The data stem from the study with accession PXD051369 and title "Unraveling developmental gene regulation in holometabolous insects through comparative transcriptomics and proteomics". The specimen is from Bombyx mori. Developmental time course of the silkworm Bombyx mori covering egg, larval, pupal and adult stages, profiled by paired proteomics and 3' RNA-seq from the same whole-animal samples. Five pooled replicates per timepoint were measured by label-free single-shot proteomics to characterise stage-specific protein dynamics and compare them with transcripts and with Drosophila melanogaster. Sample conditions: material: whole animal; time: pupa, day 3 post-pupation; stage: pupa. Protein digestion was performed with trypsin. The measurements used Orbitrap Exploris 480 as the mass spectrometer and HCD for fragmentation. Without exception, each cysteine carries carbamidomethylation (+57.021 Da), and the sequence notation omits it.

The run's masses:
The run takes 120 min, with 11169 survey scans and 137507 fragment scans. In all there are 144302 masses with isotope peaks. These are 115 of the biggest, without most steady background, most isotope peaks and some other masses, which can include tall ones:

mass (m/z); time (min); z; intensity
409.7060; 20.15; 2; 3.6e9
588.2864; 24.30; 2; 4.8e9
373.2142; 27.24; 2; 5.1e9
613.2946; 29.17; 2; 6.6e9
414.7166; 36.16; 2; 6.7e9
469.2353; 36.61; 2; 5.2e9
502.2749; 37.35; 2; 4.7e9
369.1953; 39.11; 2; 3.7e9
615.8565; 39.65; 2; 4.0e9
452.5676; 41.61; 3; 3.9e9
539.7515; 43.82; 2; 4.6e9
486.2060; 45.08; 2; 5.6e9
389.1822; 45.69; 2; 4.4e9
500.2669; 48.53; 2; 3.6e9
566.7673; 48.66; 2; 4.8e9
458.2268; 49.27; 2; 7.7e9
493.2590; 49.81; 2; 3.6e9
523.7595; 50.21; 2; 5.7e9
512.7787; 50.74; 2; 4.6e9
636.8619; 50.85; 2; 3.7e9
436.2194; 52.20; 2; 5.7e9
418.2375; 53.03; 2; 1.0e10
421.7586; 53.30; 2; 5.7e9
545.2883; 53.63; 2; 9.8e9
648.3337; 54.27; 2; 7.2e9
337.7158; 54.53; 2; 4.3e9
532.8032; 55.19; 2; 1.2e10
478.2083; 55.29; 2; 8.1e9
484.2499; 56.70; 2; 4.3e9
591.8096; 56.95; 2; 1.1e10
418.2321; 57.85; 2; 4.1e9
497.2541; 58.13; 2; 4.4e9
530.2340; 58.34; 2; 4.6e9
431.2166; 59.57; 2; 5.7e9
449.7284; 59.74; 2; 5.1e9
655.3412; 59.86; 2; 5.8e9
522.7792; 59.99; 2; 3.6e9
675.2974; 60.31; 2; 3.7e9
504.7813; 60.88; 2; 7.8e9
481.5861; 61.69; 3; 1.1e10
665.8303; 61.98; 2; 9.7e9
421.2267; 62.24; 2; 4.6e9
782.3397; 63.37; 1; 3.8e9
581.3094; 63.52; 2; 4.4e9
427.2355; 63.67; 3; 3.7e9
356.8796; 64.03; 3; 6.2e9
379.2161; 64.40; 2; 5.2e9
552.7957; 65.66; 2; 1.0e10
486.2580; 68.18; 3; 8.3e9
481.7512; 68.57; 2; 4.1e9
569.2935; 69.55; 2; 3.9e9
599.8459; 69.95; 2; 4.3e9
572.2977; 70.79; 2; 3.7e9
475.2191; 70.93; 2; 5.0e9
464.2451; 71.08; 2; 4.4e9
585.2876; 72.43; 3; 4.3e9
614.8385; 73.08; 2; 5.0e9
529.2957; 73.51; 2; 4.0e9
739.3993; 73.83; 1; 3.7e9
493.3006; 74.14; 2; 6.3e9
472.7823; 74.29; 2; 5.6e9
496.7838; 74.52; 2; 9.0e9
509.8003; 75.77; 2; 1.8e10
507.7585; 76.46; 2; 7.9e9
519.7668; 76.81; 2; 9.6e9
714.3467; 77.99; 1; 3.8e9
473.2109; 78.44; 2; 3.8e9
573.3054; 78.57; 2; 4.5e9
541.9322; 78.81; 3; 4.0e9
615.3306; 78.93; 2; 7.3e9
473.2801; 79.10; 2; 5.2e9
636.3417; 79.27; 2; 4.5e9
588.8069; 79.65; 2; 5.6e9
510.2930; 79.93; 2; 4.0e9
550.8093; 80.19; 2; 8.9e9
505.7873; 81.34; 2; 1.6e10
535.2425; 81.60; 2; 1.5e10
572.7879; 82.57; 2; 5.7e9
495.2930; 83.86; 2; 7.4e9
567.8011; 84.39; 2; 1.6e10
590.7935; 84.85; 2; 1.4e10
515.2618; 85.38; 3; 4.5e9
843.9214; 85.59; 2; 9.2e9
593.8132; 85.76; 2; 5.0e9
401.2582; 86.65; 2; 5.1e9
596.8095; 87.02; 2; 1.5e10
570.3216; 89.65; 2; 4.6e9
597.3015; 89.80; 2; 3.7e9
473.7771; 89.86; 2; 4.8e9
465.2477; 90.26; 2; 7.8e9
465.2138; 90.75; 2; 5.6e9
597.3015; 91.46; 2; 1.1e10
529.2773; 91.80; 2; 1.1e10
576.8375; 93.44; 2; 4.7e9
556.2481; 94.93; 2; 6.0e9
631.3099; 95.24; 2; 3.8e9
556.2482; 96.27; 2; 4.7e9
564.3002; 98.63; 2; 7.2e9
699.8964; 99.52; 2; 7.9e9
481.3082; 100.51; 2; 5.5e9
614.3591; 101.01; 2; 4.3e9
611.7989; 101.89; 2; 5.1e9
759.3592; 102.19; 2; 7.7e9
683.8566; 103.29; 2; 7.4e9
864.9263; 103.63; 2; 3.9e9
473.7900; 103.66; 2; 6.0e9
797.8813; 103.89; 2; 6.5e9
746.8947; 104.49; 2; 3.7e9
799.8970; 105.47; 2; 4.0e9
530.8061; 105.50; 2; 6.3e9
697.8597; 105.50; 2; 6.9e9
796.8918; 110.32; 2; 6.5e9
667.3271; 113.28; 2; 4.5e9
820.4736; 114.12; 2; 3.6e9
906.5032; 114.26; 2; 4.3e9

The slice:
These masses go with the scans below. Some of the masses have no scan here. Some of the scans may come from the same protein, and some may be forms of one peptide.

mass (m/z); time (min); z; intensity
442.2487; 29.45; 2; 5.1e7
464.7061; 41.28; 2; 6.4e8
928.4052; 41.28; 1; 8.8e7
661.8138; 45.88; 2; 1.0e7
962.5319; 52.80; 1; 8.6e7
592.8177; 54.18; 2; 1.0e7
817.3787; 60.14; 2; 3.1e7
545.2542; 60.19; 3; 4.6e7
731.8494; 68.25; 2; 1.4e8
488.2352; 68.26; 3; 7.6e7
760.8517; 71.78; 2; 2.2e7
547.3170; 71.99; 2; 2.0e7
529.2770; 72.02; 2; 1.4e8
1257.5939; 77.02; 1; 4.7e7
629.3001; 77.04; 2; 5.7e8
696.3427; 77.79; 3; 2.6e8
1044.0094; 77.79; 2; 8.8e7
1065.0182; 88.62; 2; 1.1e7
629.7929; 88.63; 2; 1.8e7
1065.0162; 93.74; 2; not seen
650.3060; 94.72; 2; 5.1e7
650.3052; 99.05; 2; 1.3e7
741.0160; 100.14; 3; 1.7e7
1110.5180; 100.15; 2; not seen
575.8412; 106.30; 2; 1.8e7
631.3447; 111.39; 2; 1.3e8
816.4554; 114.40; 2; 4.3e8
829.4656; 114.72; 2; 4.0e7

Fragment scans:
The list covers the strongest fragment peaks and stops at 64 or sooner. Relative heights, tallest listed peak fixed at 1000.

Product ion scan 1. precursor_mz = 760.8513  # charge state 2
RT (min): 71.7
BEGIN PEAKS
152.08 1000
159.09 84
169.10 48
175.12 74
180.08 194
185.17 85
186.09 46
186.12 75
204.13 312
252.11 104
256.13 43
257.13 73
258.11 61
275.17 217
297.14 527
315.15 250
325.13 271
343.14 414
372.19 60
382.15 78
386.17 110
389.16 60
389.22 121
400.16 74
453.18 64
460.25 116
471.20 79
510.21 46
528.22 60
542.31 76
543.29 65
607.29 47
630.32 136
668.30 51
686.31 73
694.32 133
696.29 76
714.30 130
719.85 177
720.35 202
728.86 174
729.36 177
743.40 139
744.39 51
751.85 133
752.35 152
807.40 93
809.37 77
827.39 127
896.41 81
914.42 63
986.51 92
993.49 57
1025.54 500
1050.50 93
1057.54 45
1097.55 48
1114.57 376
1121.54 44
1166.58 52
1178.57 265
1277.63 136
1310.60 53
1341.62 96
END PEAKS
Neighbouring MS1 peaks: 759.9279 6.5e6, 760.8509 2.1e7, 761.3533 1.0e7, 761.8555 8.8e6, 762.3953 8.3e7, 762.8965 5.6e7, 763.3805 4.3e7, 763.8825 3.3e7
Peptide call: [+42.0106]-HYGAGWLSM[+15.9949]ANAGK (confidence 85%); alternatively something else (confidence 15%)
Source protein: Peptidyl-prolyl cis-trans isomerase (733019, Q1HPL6)
Assigned peaks: a1 at 152.08, b2 at 343.14, y12-CH4SO at 1114.57, y2 at 204.13, b2-H2O at 325.13, y12 at 1178.57, a2 at 315.15, y3 at 275.17, b1 at 180.08, precursor-CH4SO 2+ iso1 at 729.36, precursor-CH4SO 2+ at 728.86, precursor-NH3 2+ at 752.35, y8-CH4SO at 743.40, y7-CH4SO at 630.32, y13-CH4SO at 1277.63, y7 at 694.32, precursor-H2O 2+ at 751.85, b6 at 714.30, b7 at 827.39, y5 at 460.25, y13 at 1341.62, y10 at 1050.50, y8 at 807.40, y10-CH4SO at 986.51, imm W at 159.09, b8-H2O at 896.41, b4 at 471.20, b3-H2O at 382.15, b7-H2O at 809.37, b6-H2O at 696.29, y2-H2O at 186.12, b3 at 400.16, ANA internal at 257.13, a6 at 686.31, y6-CH4SO at 543.29, b4-H2O at 453.18, b8 at 914.42, y4-NH3 at 372.19, b5 at 528.22, y9 at 993.49, y6 at 607.29, AN internal at 186.09, b5-H2O at 510.21, y11-CH4SO at 1057.54, y11 at 1121.54

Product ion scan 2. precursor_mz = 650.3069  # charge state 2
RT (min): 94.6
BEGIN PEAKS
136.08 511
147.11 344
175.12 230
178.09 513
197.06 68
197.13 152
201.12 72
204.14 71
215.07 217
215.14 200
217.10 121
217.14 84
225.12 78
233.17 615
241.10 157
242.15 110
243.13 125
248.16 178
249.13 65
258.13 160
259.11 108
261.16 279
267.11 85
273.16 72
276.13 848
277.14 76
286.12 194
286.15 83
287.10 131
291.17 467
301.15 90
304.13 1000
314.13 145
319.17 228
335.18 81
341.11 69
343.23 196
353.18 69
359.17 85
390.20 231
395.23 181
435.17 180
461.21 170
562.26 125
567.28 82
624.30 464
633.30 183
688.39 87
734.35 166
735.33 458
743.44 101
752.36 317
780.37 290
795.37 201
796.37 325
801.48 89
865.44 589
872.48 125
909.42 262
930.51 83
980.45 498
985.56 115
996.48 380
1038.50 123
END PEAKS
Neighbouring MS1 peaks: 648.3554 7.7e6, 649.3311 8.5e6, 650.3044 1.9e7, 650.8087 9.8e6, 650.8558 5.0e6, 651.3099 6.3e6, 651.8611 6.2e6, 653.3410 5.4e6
Peptide call: [+42.0106]-NFMIQGGDFTK (confidence 65%); alternatively something else (confidence 35%)
Source protein: Peptidyl-prolyl cis-trans isomerase (733019, Q1HPL6), if the peptide is right
Assigned peaks: b2 at 304.13, a2 at 276.13, y8 at 865.44, y6 at 624.30, y7-NH3 at 735.33, y9 at 996.48, y1 at 147.11, y7 at 752.36, b2-H2O at 286.12, y3 at 395.23, b3 at 435.17, y2 at 248.16, y7-H2O at 734.35, b2-NH3 at 287.10, y5 at 567.28

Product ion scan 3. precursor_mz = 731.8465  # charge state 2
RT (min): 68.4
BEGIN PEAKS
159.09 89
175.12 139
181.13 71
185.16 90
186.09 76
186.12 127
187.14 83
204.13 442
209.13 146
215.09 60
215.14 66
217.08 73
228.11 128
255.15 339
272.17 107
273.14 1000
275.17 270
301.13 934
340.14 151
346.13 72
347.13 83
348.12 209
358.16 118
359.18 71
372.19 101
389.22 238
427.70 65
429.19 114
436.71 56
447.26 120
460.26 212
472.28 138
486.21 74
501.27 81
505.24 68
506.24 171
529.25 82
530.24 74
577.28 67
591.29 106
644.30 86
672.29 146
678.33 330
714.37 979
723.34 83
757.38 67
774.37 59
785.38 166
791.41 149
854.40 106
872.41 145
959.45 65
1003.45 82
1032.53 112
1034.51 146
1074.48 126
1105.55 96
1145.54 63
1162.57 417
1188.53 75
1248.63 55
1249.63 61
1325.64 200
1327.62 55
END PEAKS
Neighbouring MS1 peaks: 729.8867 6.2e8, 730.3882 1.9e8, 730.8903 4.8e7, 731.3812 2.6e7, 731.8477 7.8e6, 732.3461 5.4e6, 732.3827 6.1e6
Relative to scan 1, the neutral mass is about 58.01 Da lighter. Recurring here: scan 1's y2, y3 and y5.
Peptide call: HYGAGWLSMANAGK (confidence 99%)
Source protein: Peptidyl-prolyl cis-trans isomerase (733019, Q1HPL6)
Assigned peaks: a2 at 273.14, b2 at 301.13, y2 at 204.13, y12 at 1162.57, y7 at 678.33, y3 at 275.17, y4 at 389.22, y5 at 460.26, y13 at 1325.64, b7 at 785.38, b3-H2O at 340.14, y8 at 791.41, b6 at 672.29, y10 at 1034.51, b8 at 872.41, y2-H2O at 186.12, b10 at 1074.48, b4 at 429.19, b8-H2O at 854.40, y6 at 591.29, y4-NH3 at 372.19, y11 at 1105.55, imm W at 159.09, a6 at 644.30, precursor-NH3 2+ at 723.34, b9 at 1003.45, AN internal at 186.09, b11 at 1188.53, b5 at 486.21, a7 at 757.38, b8-H2O 2+ at 427.70, y12-NH3 at 1145.54, b8 2+ at 436.71

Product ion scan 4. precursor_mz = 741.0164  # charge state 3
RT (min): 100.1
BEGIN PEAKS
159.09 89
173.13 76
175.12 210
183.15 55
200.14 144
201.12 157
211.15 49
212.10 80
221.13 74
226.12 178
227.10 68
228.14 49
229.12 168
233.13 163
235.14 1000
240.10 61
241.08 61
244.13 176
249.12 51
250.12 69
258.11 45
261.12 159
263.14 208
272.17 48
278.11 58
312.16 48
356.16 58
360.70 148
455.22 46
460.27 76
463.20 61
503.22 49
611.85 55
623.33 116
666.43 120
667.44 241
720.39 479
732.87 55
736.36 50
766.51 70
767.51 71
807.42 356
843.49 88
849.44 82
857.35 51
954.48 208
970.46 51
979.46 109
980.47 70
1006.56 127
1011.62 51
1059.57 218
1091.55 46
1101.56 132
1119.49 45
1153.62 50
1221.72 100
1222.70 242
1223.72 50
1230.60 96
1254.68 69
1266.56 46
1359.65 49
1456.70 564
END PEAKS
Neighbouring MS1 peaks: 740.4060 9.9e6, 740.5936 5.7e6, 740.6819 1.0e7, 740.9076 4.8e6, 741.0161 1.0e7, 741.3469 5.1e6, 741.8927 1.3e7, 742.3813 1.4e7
Peptide call: YVEEDKPEEFFSPYVWR as its M+1 isotope (confidence 99%)
Source protein: Dymeclin (A0A8R1WLK8)
Assigned peaks: a2 at 235.14, y11 at 1456.70, y5 at 720.39, y6 at 807.42, y1 at 175.12, b2 at 263.14, y7 at 954.48, DK internal at 244.13, VE internal at 229.12, PY-CO internal at 233.13, PY internal at 261.12, VE-CO internal at 201.12, y5 2+ at 360.70, y8 at 1101.56, y4 at 623.33, y15 2+ at 979.46, y9 at 1230.60, imm W at 159.09, y3 at 460.27, PE internal at 227.10, y15-H2O 2+ at 970.46, y10 at 1359.65, b4-H2O at 503.22, b10 at 1266.56, b9 at 1119.49

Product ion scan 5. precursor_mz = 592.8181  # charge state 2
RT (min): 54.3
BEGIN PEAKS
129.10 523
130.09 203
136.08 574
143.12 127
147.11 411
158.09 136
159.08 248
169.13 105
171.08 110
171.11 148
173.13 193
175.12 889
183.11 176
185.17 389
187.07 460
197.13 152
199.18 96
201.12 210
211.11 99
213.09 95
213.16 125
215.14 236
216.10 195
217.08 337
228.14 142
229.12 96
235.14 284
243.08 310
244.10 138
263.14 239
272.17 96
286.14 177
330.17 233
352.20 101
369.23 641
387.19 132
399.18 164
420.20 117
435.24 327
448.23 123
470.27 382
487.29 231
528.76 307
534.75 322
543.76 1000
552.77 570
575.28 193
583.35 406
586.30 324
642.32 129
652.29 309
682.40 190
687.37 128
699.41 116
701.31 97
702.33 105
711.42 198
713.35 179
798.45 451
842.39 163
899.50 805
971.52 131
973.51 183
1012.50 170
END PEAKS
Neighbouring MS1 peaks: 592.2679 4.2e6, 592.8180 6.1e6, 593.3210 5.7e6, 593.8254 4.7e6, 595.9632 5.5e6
Peptide call: DAVTSQITPPR (confidence 99%)
Source protein: Dymeclin (A0A8R1WLK8)
Assigned peaks: y1 at 175.12, y8 at 899.50, y3 at 369.23, b2 at 187.07, y7 at 798.45, y5 at 583.35, y4 at 470.27, a2 at 159.08, y6 at 711.42, b3 at 286.14, y1-NH3 at 158.09, b4 at 387.19, y3-NH3 at 352.20, y2 at 272.17
Another precursor seems to contribute: LNEEM[+15.9949]EGLEAGHWSR, charge 3, m/z 591.93; its peaks: b2 at 228.14, y3 at 448.23, y5 at 642.32, y6 at 713.35, y7 at 842.39, y9 at 1012.50

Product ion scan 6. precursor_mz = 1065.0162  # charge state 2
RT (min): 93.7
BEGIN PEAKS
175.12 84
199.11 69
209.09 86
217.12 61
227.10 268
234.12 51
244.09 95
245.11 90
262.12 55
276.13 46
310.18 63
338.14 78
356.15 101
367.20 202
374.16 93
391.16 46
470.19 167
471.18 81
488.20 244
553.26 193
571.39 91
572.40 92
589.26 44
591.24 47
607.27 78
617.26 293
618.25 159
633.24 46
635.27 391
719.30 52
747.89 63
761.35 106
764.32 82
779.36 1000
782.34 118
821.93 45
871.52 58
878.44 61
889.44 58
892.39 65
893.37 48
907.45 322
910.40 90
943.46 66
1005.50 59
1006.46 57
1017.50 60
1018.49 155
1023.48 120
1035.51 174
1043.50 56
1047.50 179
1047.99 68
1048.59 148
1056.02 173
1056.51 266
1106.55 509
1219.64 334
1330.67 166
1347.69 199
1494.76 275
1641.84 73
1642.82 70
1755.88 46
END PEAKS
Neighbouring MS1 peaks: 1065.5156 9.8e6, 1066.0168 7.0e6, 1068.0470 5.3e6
Peptide call: [+42.0106]-TTENFFQLAQKPEGEGYK (confidence 65%); alternatively something else (confidence 35%)
Source protein: Peptidyl-prolyl cis-trans isomerase (733019, Q1HPL6), if the peptide is right
Assigned peaks: y7 at 779.36, y10 at 1106.55, b5 at 635.27, y11 at 1219.64, y8 at 907.45, b5-H2O at 617.26, y13 at 1494.76, b2-H2O at 227.10, precursor-NH3 2+ at 1056.51, b4 at 488.20, y3 at 367.20, y12 at 1347.69, y5 at 553.26, y9 at 1035.51, precursor-H2O 2+ at 1056.02, b4-H2O at 470.19, y12-NH3 at 1330.67, b5-NH3 at 618.25, y9-NH3 at 1018.49, b8 at 1023.48, b6 at 782.34, y7-H2O at 761.35, b3-H2O at 356.15, EN internal at 244.09, b3 at 374.16, b2 at 245.11, b7 at 910.40, b6-H2O at 764.32, b4-NH3 at 471.18, a5 at 607.27, y14 at 1641.84, b7-H2O at 892.39, y2 at 310.18, y13 2+ at 747.89, y15 2+ at 878.44, a2 at 217.12, y9-H2O at 1017.50, y8-H2O at 889.44, b8-NH3 at 1006.46, NF internal at 262.12, NF-CO internal at 234.12, b7-NH3 at 893.37, y15 at 1755.88, FQ internal at 276.13

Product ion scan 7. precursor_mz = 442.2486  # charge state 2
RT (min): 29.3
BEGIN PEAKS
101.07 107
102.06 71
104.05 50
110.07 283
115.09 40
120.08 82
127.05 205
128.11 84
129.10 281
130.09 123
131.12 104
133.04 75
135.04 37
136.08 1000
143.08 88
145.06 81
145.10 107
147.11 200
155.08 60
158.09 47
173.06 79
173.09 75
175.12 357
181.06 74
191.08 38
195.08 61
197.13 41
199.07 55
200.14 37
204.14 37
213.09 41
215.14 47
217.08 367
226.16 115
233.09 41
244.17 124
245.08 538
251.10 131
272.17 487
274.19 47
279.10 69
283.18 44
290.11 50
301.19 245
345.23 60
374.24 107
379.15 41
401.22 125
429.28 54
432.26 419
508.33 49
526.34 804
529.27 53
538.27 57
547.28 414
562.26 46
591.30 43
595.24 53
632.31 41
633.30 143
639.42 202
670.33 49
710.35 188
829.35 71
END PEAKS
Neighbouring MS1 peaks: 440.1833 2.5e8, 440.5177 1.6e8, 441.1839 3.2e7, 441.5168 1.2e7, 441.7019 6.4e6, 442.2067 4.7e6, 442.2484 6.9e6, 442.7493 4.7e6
Peptide call: DEIPKGPK (confidence 99%)
Source protein: Peptidyl-prolyl cis-trans isomerase (733019, Q1HPL6)
Assigned peaks: y5 at 526.34, b2 at 245.08, a2 at 217.08, y1-H2O at 129.10, y3 at 301.19, y6 at 639.42, y1 at 147.11, y2 at 244.17, y1-NH3 at 130.09, y2-H2O at 226.16, imm E at 102.06, y4 at 429.28, y3-H2O at 283.18

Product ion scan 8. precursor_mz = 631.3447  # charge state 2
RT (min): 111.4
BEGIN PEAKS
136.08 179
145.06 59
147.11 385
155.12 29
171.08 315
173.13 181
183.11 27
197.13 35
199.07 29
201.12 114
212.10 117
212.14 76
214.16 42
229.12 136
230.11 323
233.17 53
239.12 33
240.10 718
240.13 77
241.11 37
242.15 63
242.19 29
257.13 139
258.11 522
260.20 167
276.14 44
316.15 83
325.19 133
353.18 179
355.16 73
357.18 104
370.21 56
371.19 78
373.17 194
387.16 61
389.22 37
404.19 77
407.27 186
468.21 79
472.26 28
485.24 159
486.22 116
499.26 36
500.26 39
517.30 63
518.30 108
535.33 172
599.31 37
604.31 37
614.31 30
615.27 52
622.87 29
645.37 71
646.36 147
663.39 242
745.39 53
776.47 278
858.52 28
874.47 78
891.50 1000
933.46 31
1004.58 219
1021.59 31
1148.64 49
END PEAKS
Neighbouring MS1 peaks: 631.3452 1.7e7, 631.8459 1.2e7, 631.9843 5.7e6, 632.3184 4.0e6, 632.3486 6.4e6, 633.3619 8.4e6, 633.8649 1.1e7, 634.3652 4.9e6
Peptide call: KEIM[+15.9949]NIQELK (confidence 30%); alternatively something else (confidence 70%)
Assigned peaks: y1 at 147.11, y2 at 260.20, b2-H2O at 240.13, y4 at 517.30, b6 at 745.39, b5-NH3 at 615.27, b4-H2O at 500.26, b5-H2O at 614.31, y2-H2O at 242.19

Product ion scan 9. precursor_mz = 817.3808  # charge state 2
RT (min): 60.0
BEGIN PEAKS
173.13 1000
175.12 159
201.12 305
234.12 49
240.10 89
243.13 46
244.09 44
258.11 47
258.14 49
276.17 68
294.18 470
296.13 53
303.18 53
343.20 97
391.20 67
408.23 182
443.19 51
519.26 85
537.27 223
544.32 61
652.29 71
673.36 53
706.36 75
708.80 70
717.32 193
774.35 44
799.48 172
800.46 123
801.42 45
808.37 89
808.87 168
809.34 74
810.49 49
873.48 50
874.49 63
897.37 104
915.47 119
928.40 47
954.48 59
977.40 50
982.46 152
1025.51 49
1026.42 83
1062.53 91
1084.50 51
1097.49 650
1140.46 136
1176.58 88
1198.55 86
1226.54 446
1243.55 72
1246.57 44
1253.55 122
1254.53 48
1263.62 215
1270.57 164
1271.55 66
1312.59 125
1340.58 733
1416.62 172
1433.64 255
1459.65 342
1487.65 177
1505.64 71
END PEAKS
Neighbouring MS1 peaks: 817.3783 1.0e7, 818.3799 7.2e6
Peptide call: SIYGERFEDENFK (confidence 99%)
Source protein: Peptidyl-prolyl cis-trans isomerase (733019, Q1HPL6)
Assigned peaks: a2 at 173.13, b11 at 1340.58, b9 at 1097.49, y2 at 294.18, b10 at 1226.54, a12 at 1459.65, b2 at 201.12, y11 at 1433.64, y4 at 537.27, y11 2+ at 717.32, y3 at 408.23, b12 at 1487.65, y11-NH3 at 1416.62, precursor-NH3 2+ at 808.87, y10 at 1270.57, b8 at 982.46, a11 at 1312.59, y10-NH3 at 1253.55, precursor-H2O 2+ at 808.37, a10 at 1198.55, y4-H2O at 519.26, b6 at 706.36, y5 at 652.29, y2-H2O at 276.17, y8 at 1084.50, y7 at 928.40, EN internal at 244.09

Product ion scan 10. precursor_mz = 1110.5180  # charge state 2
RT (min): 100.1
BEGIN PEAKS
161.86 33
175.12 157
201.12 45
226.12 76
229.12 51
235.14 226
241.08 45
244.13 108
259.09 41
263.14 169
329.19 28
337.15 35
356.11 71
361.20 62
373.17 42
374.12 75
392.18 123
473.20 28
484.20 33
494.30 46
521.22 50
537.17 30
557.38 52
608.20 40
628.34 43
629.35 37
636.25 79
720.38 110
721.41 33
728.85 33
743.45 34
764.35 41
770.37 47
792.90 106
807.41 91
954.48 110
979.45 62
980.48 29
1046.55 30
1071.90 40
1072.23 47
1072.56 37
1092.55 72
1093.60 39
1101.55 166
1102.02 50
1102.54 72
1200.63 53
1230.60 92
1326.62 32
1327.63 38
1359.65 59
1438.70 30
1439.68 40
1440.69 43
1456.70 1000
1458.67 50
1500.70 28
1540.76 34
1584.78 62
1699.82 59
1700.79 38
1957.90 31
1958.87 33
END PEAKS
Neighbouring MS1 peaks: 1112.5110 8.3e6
Peptide call: YVEEDKPEEFFSPYVWR (confidence 99%)
Source protein: Dymeclin (A0A8R1WLK8)
Assigned peaks: y11 at 1456.70, a2 at 235.14, b2 at 263.14, y8 at 1101.55, y1 at 175.12, b3 at 392.18, y5 at 720.38, y7 at 954.48, DK internal at 244.13, y12 2+ at 792.90, y9 at 1230.60, y6 at 807.41, b5 at 636.25, EED internal at 374.12, EED-H2O internal at 356.11, y2 at 361.20, y12 at 1584.78, y15 2+ at 979.45, y10 at 1359.65, y13 at 1699.82, VE internal at 229.12, b4 at 521.22, precursor-NH3 2+ at 1102.02, VE-CO internal at 201.12, EE-H2O internal at 241.08, y11-NH3 iso1 at 1440.69, EDK internal at 373.17, b6 at 764.35, EE internal at 259.09, y11-NH3 at 1439.68, y11 2+ at 728.85, y15 at 1957.90, y11-H2O at 1438.70

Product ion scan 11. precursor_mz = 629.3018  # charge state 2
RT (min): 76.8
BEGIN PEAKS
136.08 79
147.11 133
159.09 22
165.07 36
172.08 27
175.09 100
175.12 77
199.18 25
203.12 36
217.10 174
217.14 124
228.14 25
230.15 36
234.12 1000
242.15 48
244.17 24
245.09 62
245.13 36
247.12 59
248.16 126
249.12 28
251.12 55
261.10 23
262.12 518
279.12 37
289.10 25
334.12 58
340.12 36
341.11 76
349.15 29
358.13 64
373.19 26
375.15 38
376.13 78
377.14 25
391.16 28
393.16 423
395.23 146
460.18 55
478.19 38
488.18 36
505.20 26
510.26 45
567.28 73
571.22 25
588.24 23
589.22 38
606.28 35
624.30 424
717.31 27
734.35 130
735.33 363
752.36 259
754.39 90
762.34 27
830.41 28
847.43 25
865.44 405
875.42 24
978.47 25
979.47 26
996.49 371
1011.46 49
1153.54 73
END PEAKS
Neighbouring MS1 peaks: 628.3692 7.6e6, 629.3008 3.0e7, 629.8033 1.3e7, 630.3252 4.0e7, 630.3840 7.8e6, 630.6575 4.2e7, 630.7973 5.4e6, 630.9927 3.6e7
Peptide call: NFMIQGGDFTK (confidence 99%)
Source protein: Peptidyl-prolyl cis-trans isomerase (733019, Q1HPL6)
Assigned peaks: a2 at 234.12, b2 at 262.12, y6 at 624.30, b3 at 393.16, y8 at 865.44, y9 at 996.49, y7-NH3 at 735.33, y7 at 752.36, y3 at 395.23, y1 at 147.11, y7-H2O at 734.35, y2 at 248.16, MI-CO internal at 217.14, b3-NH3 at 376.13, y5 at 567.28, QGGD internal at 358.13, b2-NH3 at 245.09, FM-CO internal at 251.12, IQ internal at 242.15, y4 at 510.26, b3-H2O at 375.15, FM internal at 279.12, y2-H2O at 230.15, MI internal at 245.13, FT internal at 249.12, y9-NH3 at 979.47, MIQ internal at 373.19, y8-H2O at 847.43, GGDF internal at 377.14, y9-H2O at 978.47

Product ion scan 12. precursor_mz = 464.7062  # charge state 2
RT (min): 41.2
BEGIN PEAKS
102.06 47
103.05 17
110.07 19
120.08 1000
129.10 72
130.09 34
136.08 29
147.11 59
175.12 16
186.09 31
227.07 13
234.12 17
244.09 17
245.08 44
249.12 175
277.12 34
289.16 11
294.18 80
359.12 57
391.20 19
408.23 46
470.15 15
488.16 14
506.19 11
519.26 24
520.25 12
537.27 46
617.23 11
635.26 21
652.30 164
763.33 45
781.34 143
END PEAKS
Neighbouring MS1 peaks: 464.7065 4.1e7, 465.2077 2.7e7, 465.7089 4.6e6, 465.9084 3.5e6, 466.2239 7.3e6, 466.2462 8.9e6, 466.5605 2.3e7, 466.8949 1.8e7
Against scan 9, this peptide measures about 705.35 Da lighter. Shared peaks include scan 9's y2, y3, y4 and y5. Shifted by that mass: that scan's b8 to 277.12 (b2 here).
Peptide call: FEDENFK (confidence 99%)
Source protein: Peptidyl-prolyl cis-trans isomerase (733019, Q1HPL6)
Assigned peaks: imm F at 120.08, a2 at 249.12, y5 at 652.30, y6 at 781.34, y2 at 294.18, y1-H2O at 129.10, y1 at 147.11, DEN internal at 359.12, imm E at 102.06, y4 at 537.27, y3 at 408.23, y6-H2O at 763.33, ED internal at 245.08, b2 at 277.12, y1-NH3 at 130.09, y4-H2O at 519.26, y3-NH3 at 391.20, EN internal at 244.09, EDEN internal at 488.16, ED-H2O internal at 227.07, y4-NH3 at 520.25, DENF internal at 506.19

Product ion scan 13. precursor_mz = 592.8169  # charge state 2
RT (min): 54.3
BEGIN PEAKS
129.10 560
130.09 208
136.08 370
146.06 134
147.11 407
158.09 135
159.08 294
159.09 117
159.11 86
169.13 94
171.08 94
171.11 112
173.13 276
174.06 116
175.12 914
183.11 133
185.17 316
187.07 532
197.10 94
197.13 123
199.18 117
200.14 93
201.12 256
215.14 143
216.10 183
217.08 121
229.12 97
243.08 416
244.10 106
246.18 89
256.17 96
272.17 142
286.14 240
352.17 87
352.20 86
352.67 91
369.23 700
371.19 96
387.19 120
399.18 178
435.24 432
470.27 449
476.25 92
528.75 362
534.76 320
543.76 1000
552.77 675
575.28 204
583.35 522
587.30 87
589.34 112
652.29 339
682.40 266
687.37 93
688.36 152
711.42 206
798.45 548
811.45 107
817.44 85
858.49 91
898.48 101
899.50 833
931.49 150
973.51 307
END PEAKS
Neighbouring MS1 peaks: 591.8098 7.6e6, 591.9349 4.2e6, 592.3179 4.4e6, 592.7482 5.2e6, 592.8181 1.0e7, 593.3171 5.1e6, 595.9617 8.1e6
The same precursor as scan 5 and at about the same time. The peaks in common include that scan's b4, y1, y2, y3, y4, y6, y7 and y8.
Peptide call: DAVTSQITPPR (confidence 99%)
Source protein: Dymeclin (A0A8R1WLK8)
Assigned peaks: y1 at 175.12, y8 at 899.50, y3 at 369.23, y7 at 798.45, b2 at 187.07, y4 at 470.27, a2 at 159.08, b3 at 286.14, y6 at 711.42, y2 at 272.17, y1-NH3 at 158.09, b4 at 387.19

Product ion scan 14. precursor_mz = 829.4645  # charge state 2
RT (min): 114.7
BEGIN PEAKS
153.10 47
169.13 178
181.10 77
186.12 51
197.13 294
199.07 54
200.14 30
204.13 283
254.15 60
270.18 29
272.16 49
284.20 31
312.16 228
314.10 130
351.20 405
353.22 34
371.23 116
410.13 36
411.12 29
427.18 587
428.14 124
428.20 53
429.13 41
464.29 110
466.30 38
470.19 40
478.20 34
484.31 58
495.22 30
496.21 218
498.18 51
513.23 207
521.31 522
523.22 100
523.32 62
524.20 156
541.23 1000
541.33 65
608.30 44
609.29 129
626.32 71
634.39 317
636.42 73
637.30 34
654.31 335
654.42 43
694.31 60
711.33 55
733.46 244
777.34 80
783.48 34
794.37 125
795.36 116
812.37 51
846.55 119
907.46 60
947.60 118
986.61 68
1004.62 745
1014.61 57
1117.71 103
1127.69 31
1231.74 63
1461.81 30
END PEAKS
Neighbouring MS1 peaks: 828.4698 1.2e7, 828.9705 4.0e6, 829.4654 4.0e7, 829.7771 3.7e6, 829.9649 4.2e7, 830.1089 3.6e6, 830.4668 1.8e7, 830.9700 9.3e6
Peptide call: [+26.0157]-IGDDNIGTIVIGLFGK (confidence 85%); alternatively something else (confidence 15%)
Source protein: Peptidyl-prolyl cis-trans isomerase (733019, Q1HPL6)
Assigned peaks: b5 at 541.23, y10 at 1004.62, b4 at 427.18, y5 at 521.31, y3 at 351.20, b6 at 654.31, y6 at 634.39, b2 at 197.13, y2 at 204.13, y7 at 733.46, b3 at 312.16, a5 at 513.23, a2 at 169.13, b5-NH3 at 524.20, b8-H2O at 794.37, y8 at 846.55, y9 at 947.60, GTIV internal at 371.23, y4 at 464.29, y11 at 1117.71, b5-H2O at 523.22, a6 at 626.32, y10-H2O at 986.61, y12 at 1231.74, b9-H2O at 907.46, IGT-H2O internal at 254.15, b7-NH3 at 694.31, b7 at 711.33, y2-H2O at 186.12, IGT internal at 272.16, IGL internal at 284.20, y14 at 1461.81, VIG internal at 270.18

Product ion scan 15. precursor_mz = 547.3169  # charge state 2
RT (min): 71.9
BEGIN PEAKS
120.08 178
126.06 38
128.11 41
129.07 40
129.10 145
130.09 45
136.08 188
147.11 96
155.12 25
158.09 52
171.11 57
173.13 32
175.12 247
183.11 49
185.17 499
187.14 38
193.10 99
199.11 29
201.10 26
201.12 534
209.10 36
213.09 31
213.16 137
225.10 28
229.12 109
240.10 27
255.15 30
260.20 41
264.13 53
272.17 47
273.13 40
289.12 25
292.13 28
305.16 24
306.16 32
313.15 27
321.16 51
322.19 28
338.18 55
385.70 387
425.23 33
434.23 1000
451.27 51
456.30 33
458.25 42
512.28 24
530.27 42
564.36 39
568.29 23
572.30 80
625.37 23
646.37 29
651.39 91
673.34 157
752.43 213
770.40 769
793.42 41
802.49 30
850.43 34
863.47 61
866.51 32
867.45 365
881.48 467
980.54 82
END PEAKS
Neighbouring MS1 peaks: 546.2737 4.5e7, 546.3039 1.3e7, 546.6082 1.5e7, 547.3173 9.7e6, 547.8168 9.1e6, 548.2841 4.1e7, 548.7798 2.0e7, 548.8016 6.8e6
Peptide call: LVETSLIYR (confidence 99%)
Source protein: Dymeclin (A0A8R1WLK8)
Assigned peaks: a2 at 185.17, y7 at 881.48, y1 at 175.12, y6 at 752.43, imm Y at 136.08, b2 at 213.16, y5 at 651.39, y8 at 980.54, y7-H2O at 863.47, y2 at 338.18, y1-NH3 at 158.09, y2-NH3 at 321.16, y3 at 451.27, y4 at 564.36, b6-H2O at 625.37
Another precursor seems to contribute: DLPPTNWPR, charge 2, m/z 548.28; its peaks: b2 at 229.12, y2 at 272.17, y3 at 458.25, y4 at 572.30, y5 at 673.34, y6 at 770.40, y7 at 867.45

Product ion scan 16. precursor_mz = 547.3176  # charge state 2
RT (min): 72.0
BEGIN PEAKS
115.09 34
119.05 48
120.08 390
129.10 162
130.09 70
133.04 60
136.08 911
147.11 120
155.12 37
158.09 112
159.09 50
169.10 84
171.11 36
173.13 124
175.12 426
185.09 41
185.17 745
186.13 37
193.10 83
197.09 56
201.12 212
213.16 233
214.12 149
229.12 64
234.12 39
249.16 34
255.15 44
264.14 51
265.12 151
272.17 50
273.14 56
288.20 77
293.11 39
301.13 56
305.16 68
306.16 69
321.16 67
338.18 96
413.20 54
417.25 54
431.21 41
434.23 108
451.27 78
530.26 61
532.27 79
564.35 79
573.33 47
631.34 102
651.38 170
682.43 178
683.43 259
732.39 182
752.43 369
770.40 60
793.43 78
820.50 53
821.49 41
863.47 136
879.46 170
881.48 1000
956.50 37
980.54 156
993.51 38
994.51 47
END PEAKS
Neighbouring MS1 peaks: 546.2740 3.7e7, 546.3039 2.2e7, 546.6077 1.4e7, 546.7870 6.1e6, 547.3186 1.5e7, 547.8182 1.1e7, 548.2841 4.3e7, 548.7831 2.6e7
Same precursor as scan 15 and at about the same time. Recurring here: that scan's y1, y2, y3, y4, y5, y6, y7 and y8.
Peptide call: LVETSLIYR (confidence 99%)
Source protein: Dymeclin (A0A8R1WLK8)
Assigned peaks: y7 at 881.48, imm Y at 136.08, a2 at 185.17, y1 at 175.12, y6 at 752.43, b2 at 213.16, SL internal at 201.12, y5 at 651.38, y8 at 980.54, y7-H2O at 863.47, SL-CO internal at 173.13, y1-NH3 at 158.09, y2 at 338.18, y4 at 564.35, y3 at 451.27, y2-NH3 at 321.16, VE internal at 229.12, ETSL internal at 431.21

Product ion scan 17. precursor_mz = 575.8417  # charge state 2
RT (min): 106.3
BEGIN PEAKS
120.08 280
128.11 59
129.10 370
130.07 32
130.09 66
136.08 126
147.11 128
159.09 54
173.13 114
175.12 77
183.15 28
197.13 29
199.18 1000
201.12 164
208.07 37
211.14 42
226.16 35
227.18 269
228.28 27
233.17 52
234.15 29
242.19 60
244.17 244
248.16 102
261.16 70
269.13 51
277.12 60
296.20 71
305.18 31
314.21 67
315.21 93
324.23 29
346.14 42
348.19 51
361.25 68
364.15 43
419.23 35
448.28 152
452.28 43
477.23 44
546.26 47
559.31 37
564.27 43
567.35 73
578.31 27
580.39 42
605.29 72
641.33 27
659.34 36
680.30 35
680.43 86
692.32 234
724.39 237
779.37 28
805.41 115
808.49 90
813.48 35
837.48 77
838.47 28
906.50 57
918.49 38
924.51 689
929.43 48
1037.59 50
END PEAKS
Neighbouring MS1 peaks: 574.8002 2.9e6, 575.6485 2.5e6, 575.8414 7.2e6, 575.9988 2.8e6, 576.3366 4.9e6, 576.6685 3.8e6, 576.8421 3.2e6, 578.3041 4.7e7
Peptide call: LISLFESLTK (confidence 99%)
Source protein: Dymeclin (A0A8R1WLK8)
Assigned peaks: a2 at 199.18, y8 at 924.51, y1-H2O at 129.10, imm F at 120.08, b2 at 227.18, y6 at 724.39, IS internal at 201.12, y4 at 448.28, y1 at 147.11, IS-CO internal at 173.13, y2 at 248.16, y7 at 837.48, b3-H2O at 296.20, LF internal at 261.16, y3 at 361.25, b3 at 314.21, y1-NH3 at 130.09, FE internal at 277.12, y8-H2O at 906.50, LF-CO internal at 233.17, SLF internal at 348.19, y9 at 1037.59, SLFE internal at 477.23, FES internal at 364.15, FES-H2O internal at 346.14, y5-H2O at 559.31
Another precursor seems to contribute: DLKPLLQIISGENASK, charge 3, m/z 576.00; its peaks: y2 at 234.15, y3 at 305.18, y4 at 419.23, b5 at 567.35, y6 at 605.29, b6 at 680.43, y7 at 692.32, y8 at 805.41, b7 at 808.49, y9 at 918.49

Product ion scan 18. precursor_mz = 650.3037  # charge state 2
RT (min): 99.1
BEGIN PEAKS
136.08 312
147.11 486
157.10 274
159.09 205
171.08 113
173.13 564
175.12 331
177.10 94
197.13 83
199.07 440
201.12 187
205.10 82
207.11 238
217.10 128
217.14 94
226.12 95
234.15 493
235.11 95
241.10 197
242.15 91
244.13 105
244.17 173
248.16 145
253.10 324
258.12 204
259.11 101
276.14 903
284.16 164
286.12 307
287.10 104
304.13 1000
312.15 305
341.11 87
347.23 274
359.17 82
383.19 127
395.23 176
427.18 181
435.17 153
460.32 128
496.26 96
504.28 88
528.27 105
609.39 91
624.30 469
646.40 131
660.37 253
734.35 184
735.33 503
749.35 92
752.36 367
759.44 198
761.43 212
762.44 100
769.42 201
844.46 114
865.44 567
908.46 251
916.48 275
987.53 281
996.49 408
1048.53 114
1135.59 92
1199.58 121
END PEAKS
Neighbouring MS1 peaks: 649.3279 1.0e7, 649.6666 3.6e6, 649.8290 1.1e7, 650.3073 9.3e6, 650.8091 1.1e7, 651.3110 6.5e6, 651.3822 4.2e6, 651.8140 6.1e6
Compared with scan 11, this peptide measures about 42.00 Da heavier. Recurring here: that scan's y1, y2, y3, y6, y7, y8 and y9. Moved by the same mass: that scan's b2 to 304.13, b3 to 435.17.
Peptide call: [+42.0106]-NFMIQGGDFTK (confidence 70%); alternatively something else (confidence 30%)
Source protein: Peptidyl-prolyl cis-trans isomerase (733019, Q1HPL6), if the peptide is right
Assigned peaks: b2 at 304.13, a2 at 276.14, y8 at 865.44, y7-NH3 at 735.33, y1 at 147.11, y6 at 624.30, y9 at 996.49, y7 at 752.36, b2-H2O at 286.12, y7-H2O at 734.35, y3 at 395.23, b3 at 435.17, y2 at 248.16

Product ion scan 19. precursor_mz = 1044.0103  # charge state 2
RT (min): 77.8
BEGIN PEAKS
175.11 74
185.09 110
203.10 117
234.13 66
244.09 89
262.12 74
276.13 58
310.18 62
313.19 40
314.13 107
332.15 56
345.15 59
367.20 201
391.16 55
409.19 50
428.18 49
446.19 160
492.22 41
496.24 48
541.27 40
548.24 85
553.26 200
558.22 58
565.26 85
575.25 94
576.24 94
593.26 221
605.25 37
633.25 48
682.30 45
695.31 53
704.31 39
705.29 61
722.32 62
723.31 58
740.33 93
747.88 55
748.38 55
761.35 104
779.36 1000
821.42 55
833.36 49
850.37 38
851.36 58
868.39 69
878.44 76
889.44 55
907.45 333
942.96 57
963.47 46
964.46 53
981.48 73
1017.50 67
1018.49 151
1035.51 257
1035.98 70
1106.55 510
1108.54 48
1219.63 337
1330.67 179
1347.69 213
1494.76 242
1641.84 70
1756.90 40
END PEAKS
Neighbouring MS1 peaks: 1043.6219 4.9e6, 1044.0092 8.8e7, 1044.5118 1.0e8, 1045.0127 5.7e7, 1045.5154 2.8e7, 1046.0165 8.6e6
Peptide call: TTENFFQLAQKPEGEGYK (confidence 99%)
Source protein: Peptidyl-prolyl cis-trans isomerase (733019, Q1HPL6)
Assigned peaks: y7 at 779.36, y10 at 1106.55, y11 at 1219.63, y8 at 907.45, y9 at 1035.51, y13 at 1494.76, b5 at 593.26, y12 at 1347.69, y3 at 367.20, y5 at 553.26, y12-NH3 at 1330.67, b4 at 446.19, y9-NH3 at 1018.49, b2 at 203.10, b2-H2O at 185.09, b3-H2O at 314.13, y7-H2O at 761.35, b5-NH3 at 576.24, b5-H2O at 575.25, EN internal at 244.09, a5 at 565.26, y15 2+ at 878.44, a2 at 175.11, NF internal at 262.12, b8 at 981.48, y14 at 1641.84, b7 at 868.39, y9-H2O at 1017.50, NF-CO internal at 234.13, b6-H2O at 722.32, y2 at 310.18, FQ internal at 276.13, b6-NH3 at 723.31, b7-NH3 at 851.36, y16 2+ at 942.96, b3 at 332.15, ENF internal at 391.16, y13 2+ iso1 at 748.38, y13 2+ at 747.88, y14 2+ at 821.42, NFF internal at 409.19, b4-H2O at 428.18, y4 at 496.24, b8-H2O at 963.47, y6 at 682.30, QLA internal at 313.19, b7-H2O at 850.37

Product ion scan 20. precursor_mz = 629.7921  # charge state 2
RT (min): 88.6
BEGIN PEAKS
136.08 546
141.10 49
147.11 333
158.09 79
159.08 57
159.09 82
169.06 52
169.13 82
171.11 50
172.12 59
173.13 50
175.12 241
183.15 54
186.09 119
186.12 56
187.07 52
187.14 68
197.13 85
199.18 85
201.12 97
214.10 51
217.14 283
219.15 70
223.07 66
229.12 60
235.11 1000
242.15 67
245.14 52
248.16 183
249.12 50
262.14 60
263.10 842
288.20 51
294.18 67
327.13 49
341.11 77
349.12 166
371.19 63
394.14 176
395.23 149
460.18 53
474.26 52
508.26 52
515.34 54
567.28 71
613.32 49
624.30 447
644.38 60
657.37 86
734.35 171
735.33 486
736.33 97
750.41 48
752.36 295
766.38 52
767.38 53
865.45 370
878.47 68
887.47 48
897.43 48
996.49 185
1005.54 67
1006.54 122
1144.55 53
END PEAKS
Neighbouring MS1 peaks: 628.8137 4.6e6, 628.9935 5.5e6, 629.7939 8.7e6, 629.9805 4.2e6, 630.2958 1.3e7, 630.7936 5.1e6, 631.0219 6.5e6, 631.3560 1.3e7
Relative to scan 11, this peptide measures about 0.98 Da heavier. Shared peaks include that scan's y1, y2, y3, y5, y6, y7, y8 and y9. Moved by the same mass: that scan's b2 to 263.10, b3 to 394.14.
Peptide call: N[+0.9840]FMIQGGDFTK (confidence 95%)
Source protein: Peptidyl-prolyl cis-trans isomerase (733019, Q1HPL6)
Assigned peaks: a2 at 235.11, b2 at 263.10, y7-NH3 at 735.33, y6 at 624.30, y8 at 865.45, y1 at 147.11, y7 at 752.36, y9 at 996.49, y2 at 248.16, b3 at 394.14, y7-H2O at 734.35, y3 at 395.23, QG internal at 186.09, QG-CO internal at 158.09, y5 at 567.28, IQ internal at 242.15, FT internal at 249.12

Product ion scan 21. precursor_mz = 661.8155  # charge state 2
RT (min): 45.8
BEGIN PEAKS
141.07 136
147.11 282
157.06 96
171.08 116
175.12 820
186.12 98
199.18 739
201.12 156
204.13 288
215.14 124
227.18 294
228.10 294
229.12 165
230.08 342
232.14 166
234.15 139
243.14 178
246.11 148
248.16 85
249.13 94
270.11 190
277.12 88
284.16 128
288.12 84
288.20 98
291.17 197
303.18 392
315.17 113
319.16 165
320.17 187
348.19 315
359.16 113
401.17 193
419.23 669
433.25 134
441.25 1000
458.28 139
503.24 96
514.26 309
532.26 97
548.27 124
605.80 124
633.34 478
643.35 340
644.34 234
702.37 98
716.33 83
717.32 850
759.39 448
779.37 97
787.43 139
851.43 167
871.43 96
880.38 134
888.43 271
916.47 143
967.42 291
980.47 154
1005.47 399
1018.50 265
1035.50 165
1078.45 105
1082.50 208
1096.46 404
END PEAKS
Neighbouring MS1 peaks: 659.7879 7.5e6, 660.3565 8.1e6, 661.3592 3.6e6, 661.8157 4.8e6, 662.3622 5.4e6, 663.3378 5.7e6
Peptide call: GTEFEGGIYHGR (confidence 90%)
Source protein: Ubiquitin-conjugating enzyme E2 J1-like protein (100852386, G8GE15)
Assigned peaks: y1 at 175.12, y7 at 759.39, y8 at 888.43, b3-H2O at 270.11, y2 at 232.14, y9 at 1035.50, b2-H2O at 141.07, y6 at 702.37, b3 at 288.12

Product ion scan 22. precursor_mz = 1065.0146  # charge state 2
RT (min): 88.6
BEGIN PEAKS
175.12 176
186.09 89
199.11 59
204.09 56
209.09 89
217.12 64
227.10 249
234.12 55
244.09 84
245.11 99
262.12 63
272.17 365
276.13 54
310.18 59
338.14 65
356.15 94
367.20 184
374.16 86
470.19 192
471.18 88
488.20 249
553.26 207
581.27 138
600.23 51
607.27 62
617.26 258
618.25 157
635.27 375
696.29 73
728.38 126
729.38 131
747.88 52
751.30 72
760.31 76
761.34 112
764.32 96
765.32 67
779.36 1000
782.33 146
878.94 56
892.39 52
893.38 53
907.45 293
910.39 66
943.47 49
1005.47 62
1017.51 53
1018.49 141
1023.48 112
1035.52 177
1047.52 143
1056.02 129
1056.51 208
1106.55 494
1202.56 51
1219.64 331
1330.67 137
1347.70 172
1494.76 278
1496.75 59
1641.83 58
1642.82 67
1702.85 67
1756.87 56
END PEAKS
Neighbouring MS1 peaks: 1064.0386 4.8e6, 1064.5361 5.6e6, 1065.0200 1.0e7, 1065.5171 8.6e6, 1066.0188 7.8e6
Against scan 19, the neutral mass is about 42.01 Da heavier. Shared peaks include scan 19's y8, y9, y10, y11, y12, y13, y13 2+ and y14. Moved by the same mass: that scan's b2 to 245.11, b3 to 374.16, b4 to 488.20, b5 to 635.27, b7 to 910.39.
Peptide call: [+42.0106]-TTENFFQLAQKPEGEGYK (confidence 65%); alternatively something else (confidence 35%)
Source protein: Peptidyl-prolyl cis-trans isomerase (733019, Q1HPL6), if the peptide is right
Assigned peaks: y7 at 779.36, y10 at 1106.55, b5 at 635.27, y11 at 1219.64, y8 at 907.45, y13 at 1494.76, b5-H2O at 617.26, b2-H2O at 227.10, b4 at 488.20, precursor-NH3 2+ at 1056.51, y5 at 553.26, b4-H2O at 470.19, y3 at 367.20, y9 at 1035.52, y12 at 1347.70, b6 at 782.33, y9-NH3 at 1018.49, y12-NH3 at 1330.67, y7-H2O at 761.34, b8 at 1023.48, b2 at 245.11, b6-H2O at 764.32, b3-H2O at 356.15, b3 at 374.16, EN internal at 244.09, b6-NH3 at 765.32, b7 at 910.39, a2 at 217.12, NF internal at 262.12, b8-H2O at 1005.47, a5 at 607.27, y2 at 310.18, y14 at 1641.83, NF-CO internal at 234.12, FQ internal at 276.13, b7-NH3 at 893.38, y9-H2O at 1017.51, y13 2+ at 747.88, b7-H2O at 892.39

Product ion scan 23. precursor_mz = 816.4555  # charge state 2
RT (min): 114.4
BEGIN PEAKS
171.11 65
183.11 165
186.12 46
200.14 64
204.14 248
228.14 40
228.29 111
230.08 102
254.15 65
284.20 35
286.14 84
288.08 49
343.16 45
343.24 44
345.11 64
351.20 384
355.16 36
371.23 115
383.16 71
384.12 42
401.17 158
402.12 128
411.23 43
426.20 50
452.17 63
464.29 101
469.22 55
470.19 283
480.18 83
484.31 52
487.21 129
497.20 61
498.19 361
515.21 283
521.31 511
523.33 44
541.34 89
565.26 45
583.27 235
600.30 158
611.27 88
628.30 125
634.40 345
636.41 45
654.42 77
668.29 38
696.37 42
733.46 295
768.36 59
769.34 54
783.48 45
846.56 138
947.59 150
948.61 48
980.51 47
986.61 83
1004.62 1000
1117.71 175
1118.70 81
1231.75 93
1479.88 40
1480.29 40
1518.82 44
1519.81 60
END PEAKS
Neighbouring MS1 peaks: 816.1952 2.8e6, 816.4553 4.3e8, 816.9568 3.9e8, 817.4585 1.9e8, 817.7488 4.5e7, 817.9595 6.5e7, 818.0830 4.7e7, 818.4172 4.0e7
Compared with scan 14, the neutral mass is about 26.02 Da lighter. Recurring here: scan 14's y4, y5, y6, y7, y9, y10, y11 and y12. Moved by the same mass: that scan's b2 to 171.11, b3 to 286.14, b4 to 401.17, b5 to 515.21, b6 to 628.30.
Peptide call: IGDDNIGTIVIGLFGK (confidence 99%)
Source protein: Peptidyl-prolyl cis-trans isomerase (733019, Q1HPL6)
Assigned peaks: y10 at 1004.62, y5 at 521.31, y3 at 351.20, b5-NH3 at 498.19, y6 at 634.40, y7 at 733.46, b5 at 515.21, y2 at 204.14, y11 at 1117.71, a6 at 600.30, b4 at 401.17, y9 at 947.59, a5 at 487.21, b6 at 628.30, GTIV internal at 371.23, DN internal at 230.08, y4 at 464.29, y12 at 1231.75, b6-NH3 at 611.27, b3 at 286.14, y10-H2O at 986.61, b4-H2O at 383.16, b2 at 171.11, NI-CO internal at 200.14, DDN internal at 345.11, b5-H2O at 497.20, b8-H2O at 768.36, b8-NH3 at 769.34, GDD internal at 288.08, b10-H2O at 980.51, y2-H2O at 186.12, DNI internal at 343.16, y15 at 1518.82, NI internal at 228.14, b7-NH3 at 668.29, IGL internal at 284.20

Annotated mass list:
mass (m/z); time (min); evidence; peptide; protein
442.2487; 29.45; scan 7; DEIPKGPK; Peptidyl-prolyl cis-trans isomerase (Q1HPL6)
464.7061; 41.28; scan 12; FEDENFK; Peptidyl-prolyl cis-trans isomerase (Q1HPL6)
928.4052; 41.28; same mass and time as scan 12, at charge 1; FEDENFK; Peptidyl-prolyl cis-trans isomerase (Q1HPL6)
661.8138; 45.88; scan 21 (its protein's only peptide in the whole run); GTEFEGGIYHGR; Ubiquitin-conjugating enzyme E2 J1-like protein (G8GE15) (rests on one peptide)
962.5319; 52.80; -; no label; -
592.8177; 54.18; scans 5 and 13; DAVTSQITPPR; Dymeclin (A0A8R1WLK8)
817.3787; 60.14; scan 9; SIYGERFEDENFK; Peptidyl-prolyl cis-trans isomerase (Q1HPL6)
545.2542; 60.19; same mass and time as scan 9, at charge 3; SIYGERFEDENFK; Peptidyl-prolyl cis-trans isomerase (Q1HPL6)
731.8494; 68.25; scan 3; HYGAGWLSMANAGK; Peptidyl-prolyl cis-trans isomerase (Q1HPL6)
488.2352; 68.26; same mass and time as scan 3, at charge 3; HYGAGWLSMANAGK; Peptidyl-prolyl cis-trans isomerase (Q1HPL6)
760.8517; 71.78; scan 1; [+42.0106]-HYGAGWLSM[+15.9949]ANAGK; Peptidyl-prolyl cis-trans isomerase (Q1HPL6)
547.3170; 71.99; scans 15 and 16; LVETSLIYR; Dymeclin (A0A8R1WLK8)
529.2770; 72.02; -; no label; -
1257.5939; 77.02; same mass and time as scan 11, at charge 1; NFMIQGGDFTK; Peptidyl-prolyl cis-trans isomerase (Q1HPL6)
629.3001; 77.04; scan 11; NFMIQGGDFTK; Peptidyl-prolyl cis-trans isomerase (Q1HPL6)
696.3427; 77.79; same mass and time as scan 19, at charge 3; TTENFFQLAQKPEGEGYK; Peptidyl-prolyl cis-trans isomerase (Q1HPL6)
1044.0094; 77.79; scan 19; TTENFFQLAQKPEGEGYK; Peptidyl-prolyl cis-trans isomerase (Q1HPL6)
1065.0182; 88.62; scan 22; [+42.0106]-TTENFFQLAQKPEGEGYK (uncertain); Peptidyl-prolyl cis-trans isomerase (Q1HPL6), if the peptide is right
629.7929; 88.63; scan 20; N[+0.9840]FMIQGGDFTK; Peptidyl-prolyl cis-trans isomerase (Q1HPL6)
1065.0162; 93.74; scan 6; [+42.0106]-TTENFFQLAQKPEGEGYK (uncertain); Peptidyl-prolyl cis-trans isomerase (Q1HPL6), if the peptide is right
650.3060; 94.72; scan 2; [+42.0106]-NFMIQGGDFTK (uncertain); Peptidyl-prolyl cis-trans isomerase (Q1HPL6), if the peptide is right
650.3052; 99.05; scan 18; [+42.0106]-NFMIQGGDFTK (uncertain); Peptidyl-prolyl cis-trans isomerase (Q1HPL6), if the peptide is right
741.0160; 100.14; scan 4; YVEEDKPEEFFSPYVWR as its M+1 isotope; Dymeclin (A0A8R1WLK8)
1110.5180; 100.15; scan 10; YVEEDKPEEFFSPYVWR; Dymeclin (A0A8R1WLK8)
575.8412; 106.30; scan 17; LISLFESLTK; Dymeclin (A0A8R1WLK8)
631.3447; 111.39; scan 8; KEIM[+15.9949]NIQELK (only a guess); -
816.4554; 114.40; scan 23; IGDDNIGTIVIGLFGK; Peptidyl-prolyl cis-trans isomerase (Q1HPL6)
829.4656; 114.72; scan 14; [+26.0157]-IGDDNIGTIVIGLFGK; Peptidyl-prolyl cis-trans isomerase (Q1HPL6)

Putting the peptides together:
- Scans 1, 3, 7, 9, 11, 12, 14, 19, 20 and 23: 7 peptides of Peptidyl-prolyl cis-trans isomerase (733019, Q1HPL6). These scans cover residues 20-27, 38-53, 58-75, 85-95, 103-115 and 118-131 of its 205 residues. Scans 2, 6, 18 and 22 may belong here too.
- Scans 4, 5, 10, 13, 15, 16 and 17: 4 peptides of Dymeclin (A0A8R1WLK8). These scans cover residues 229-237, 364-374, 530-539 and 677-693 of its 717 residues.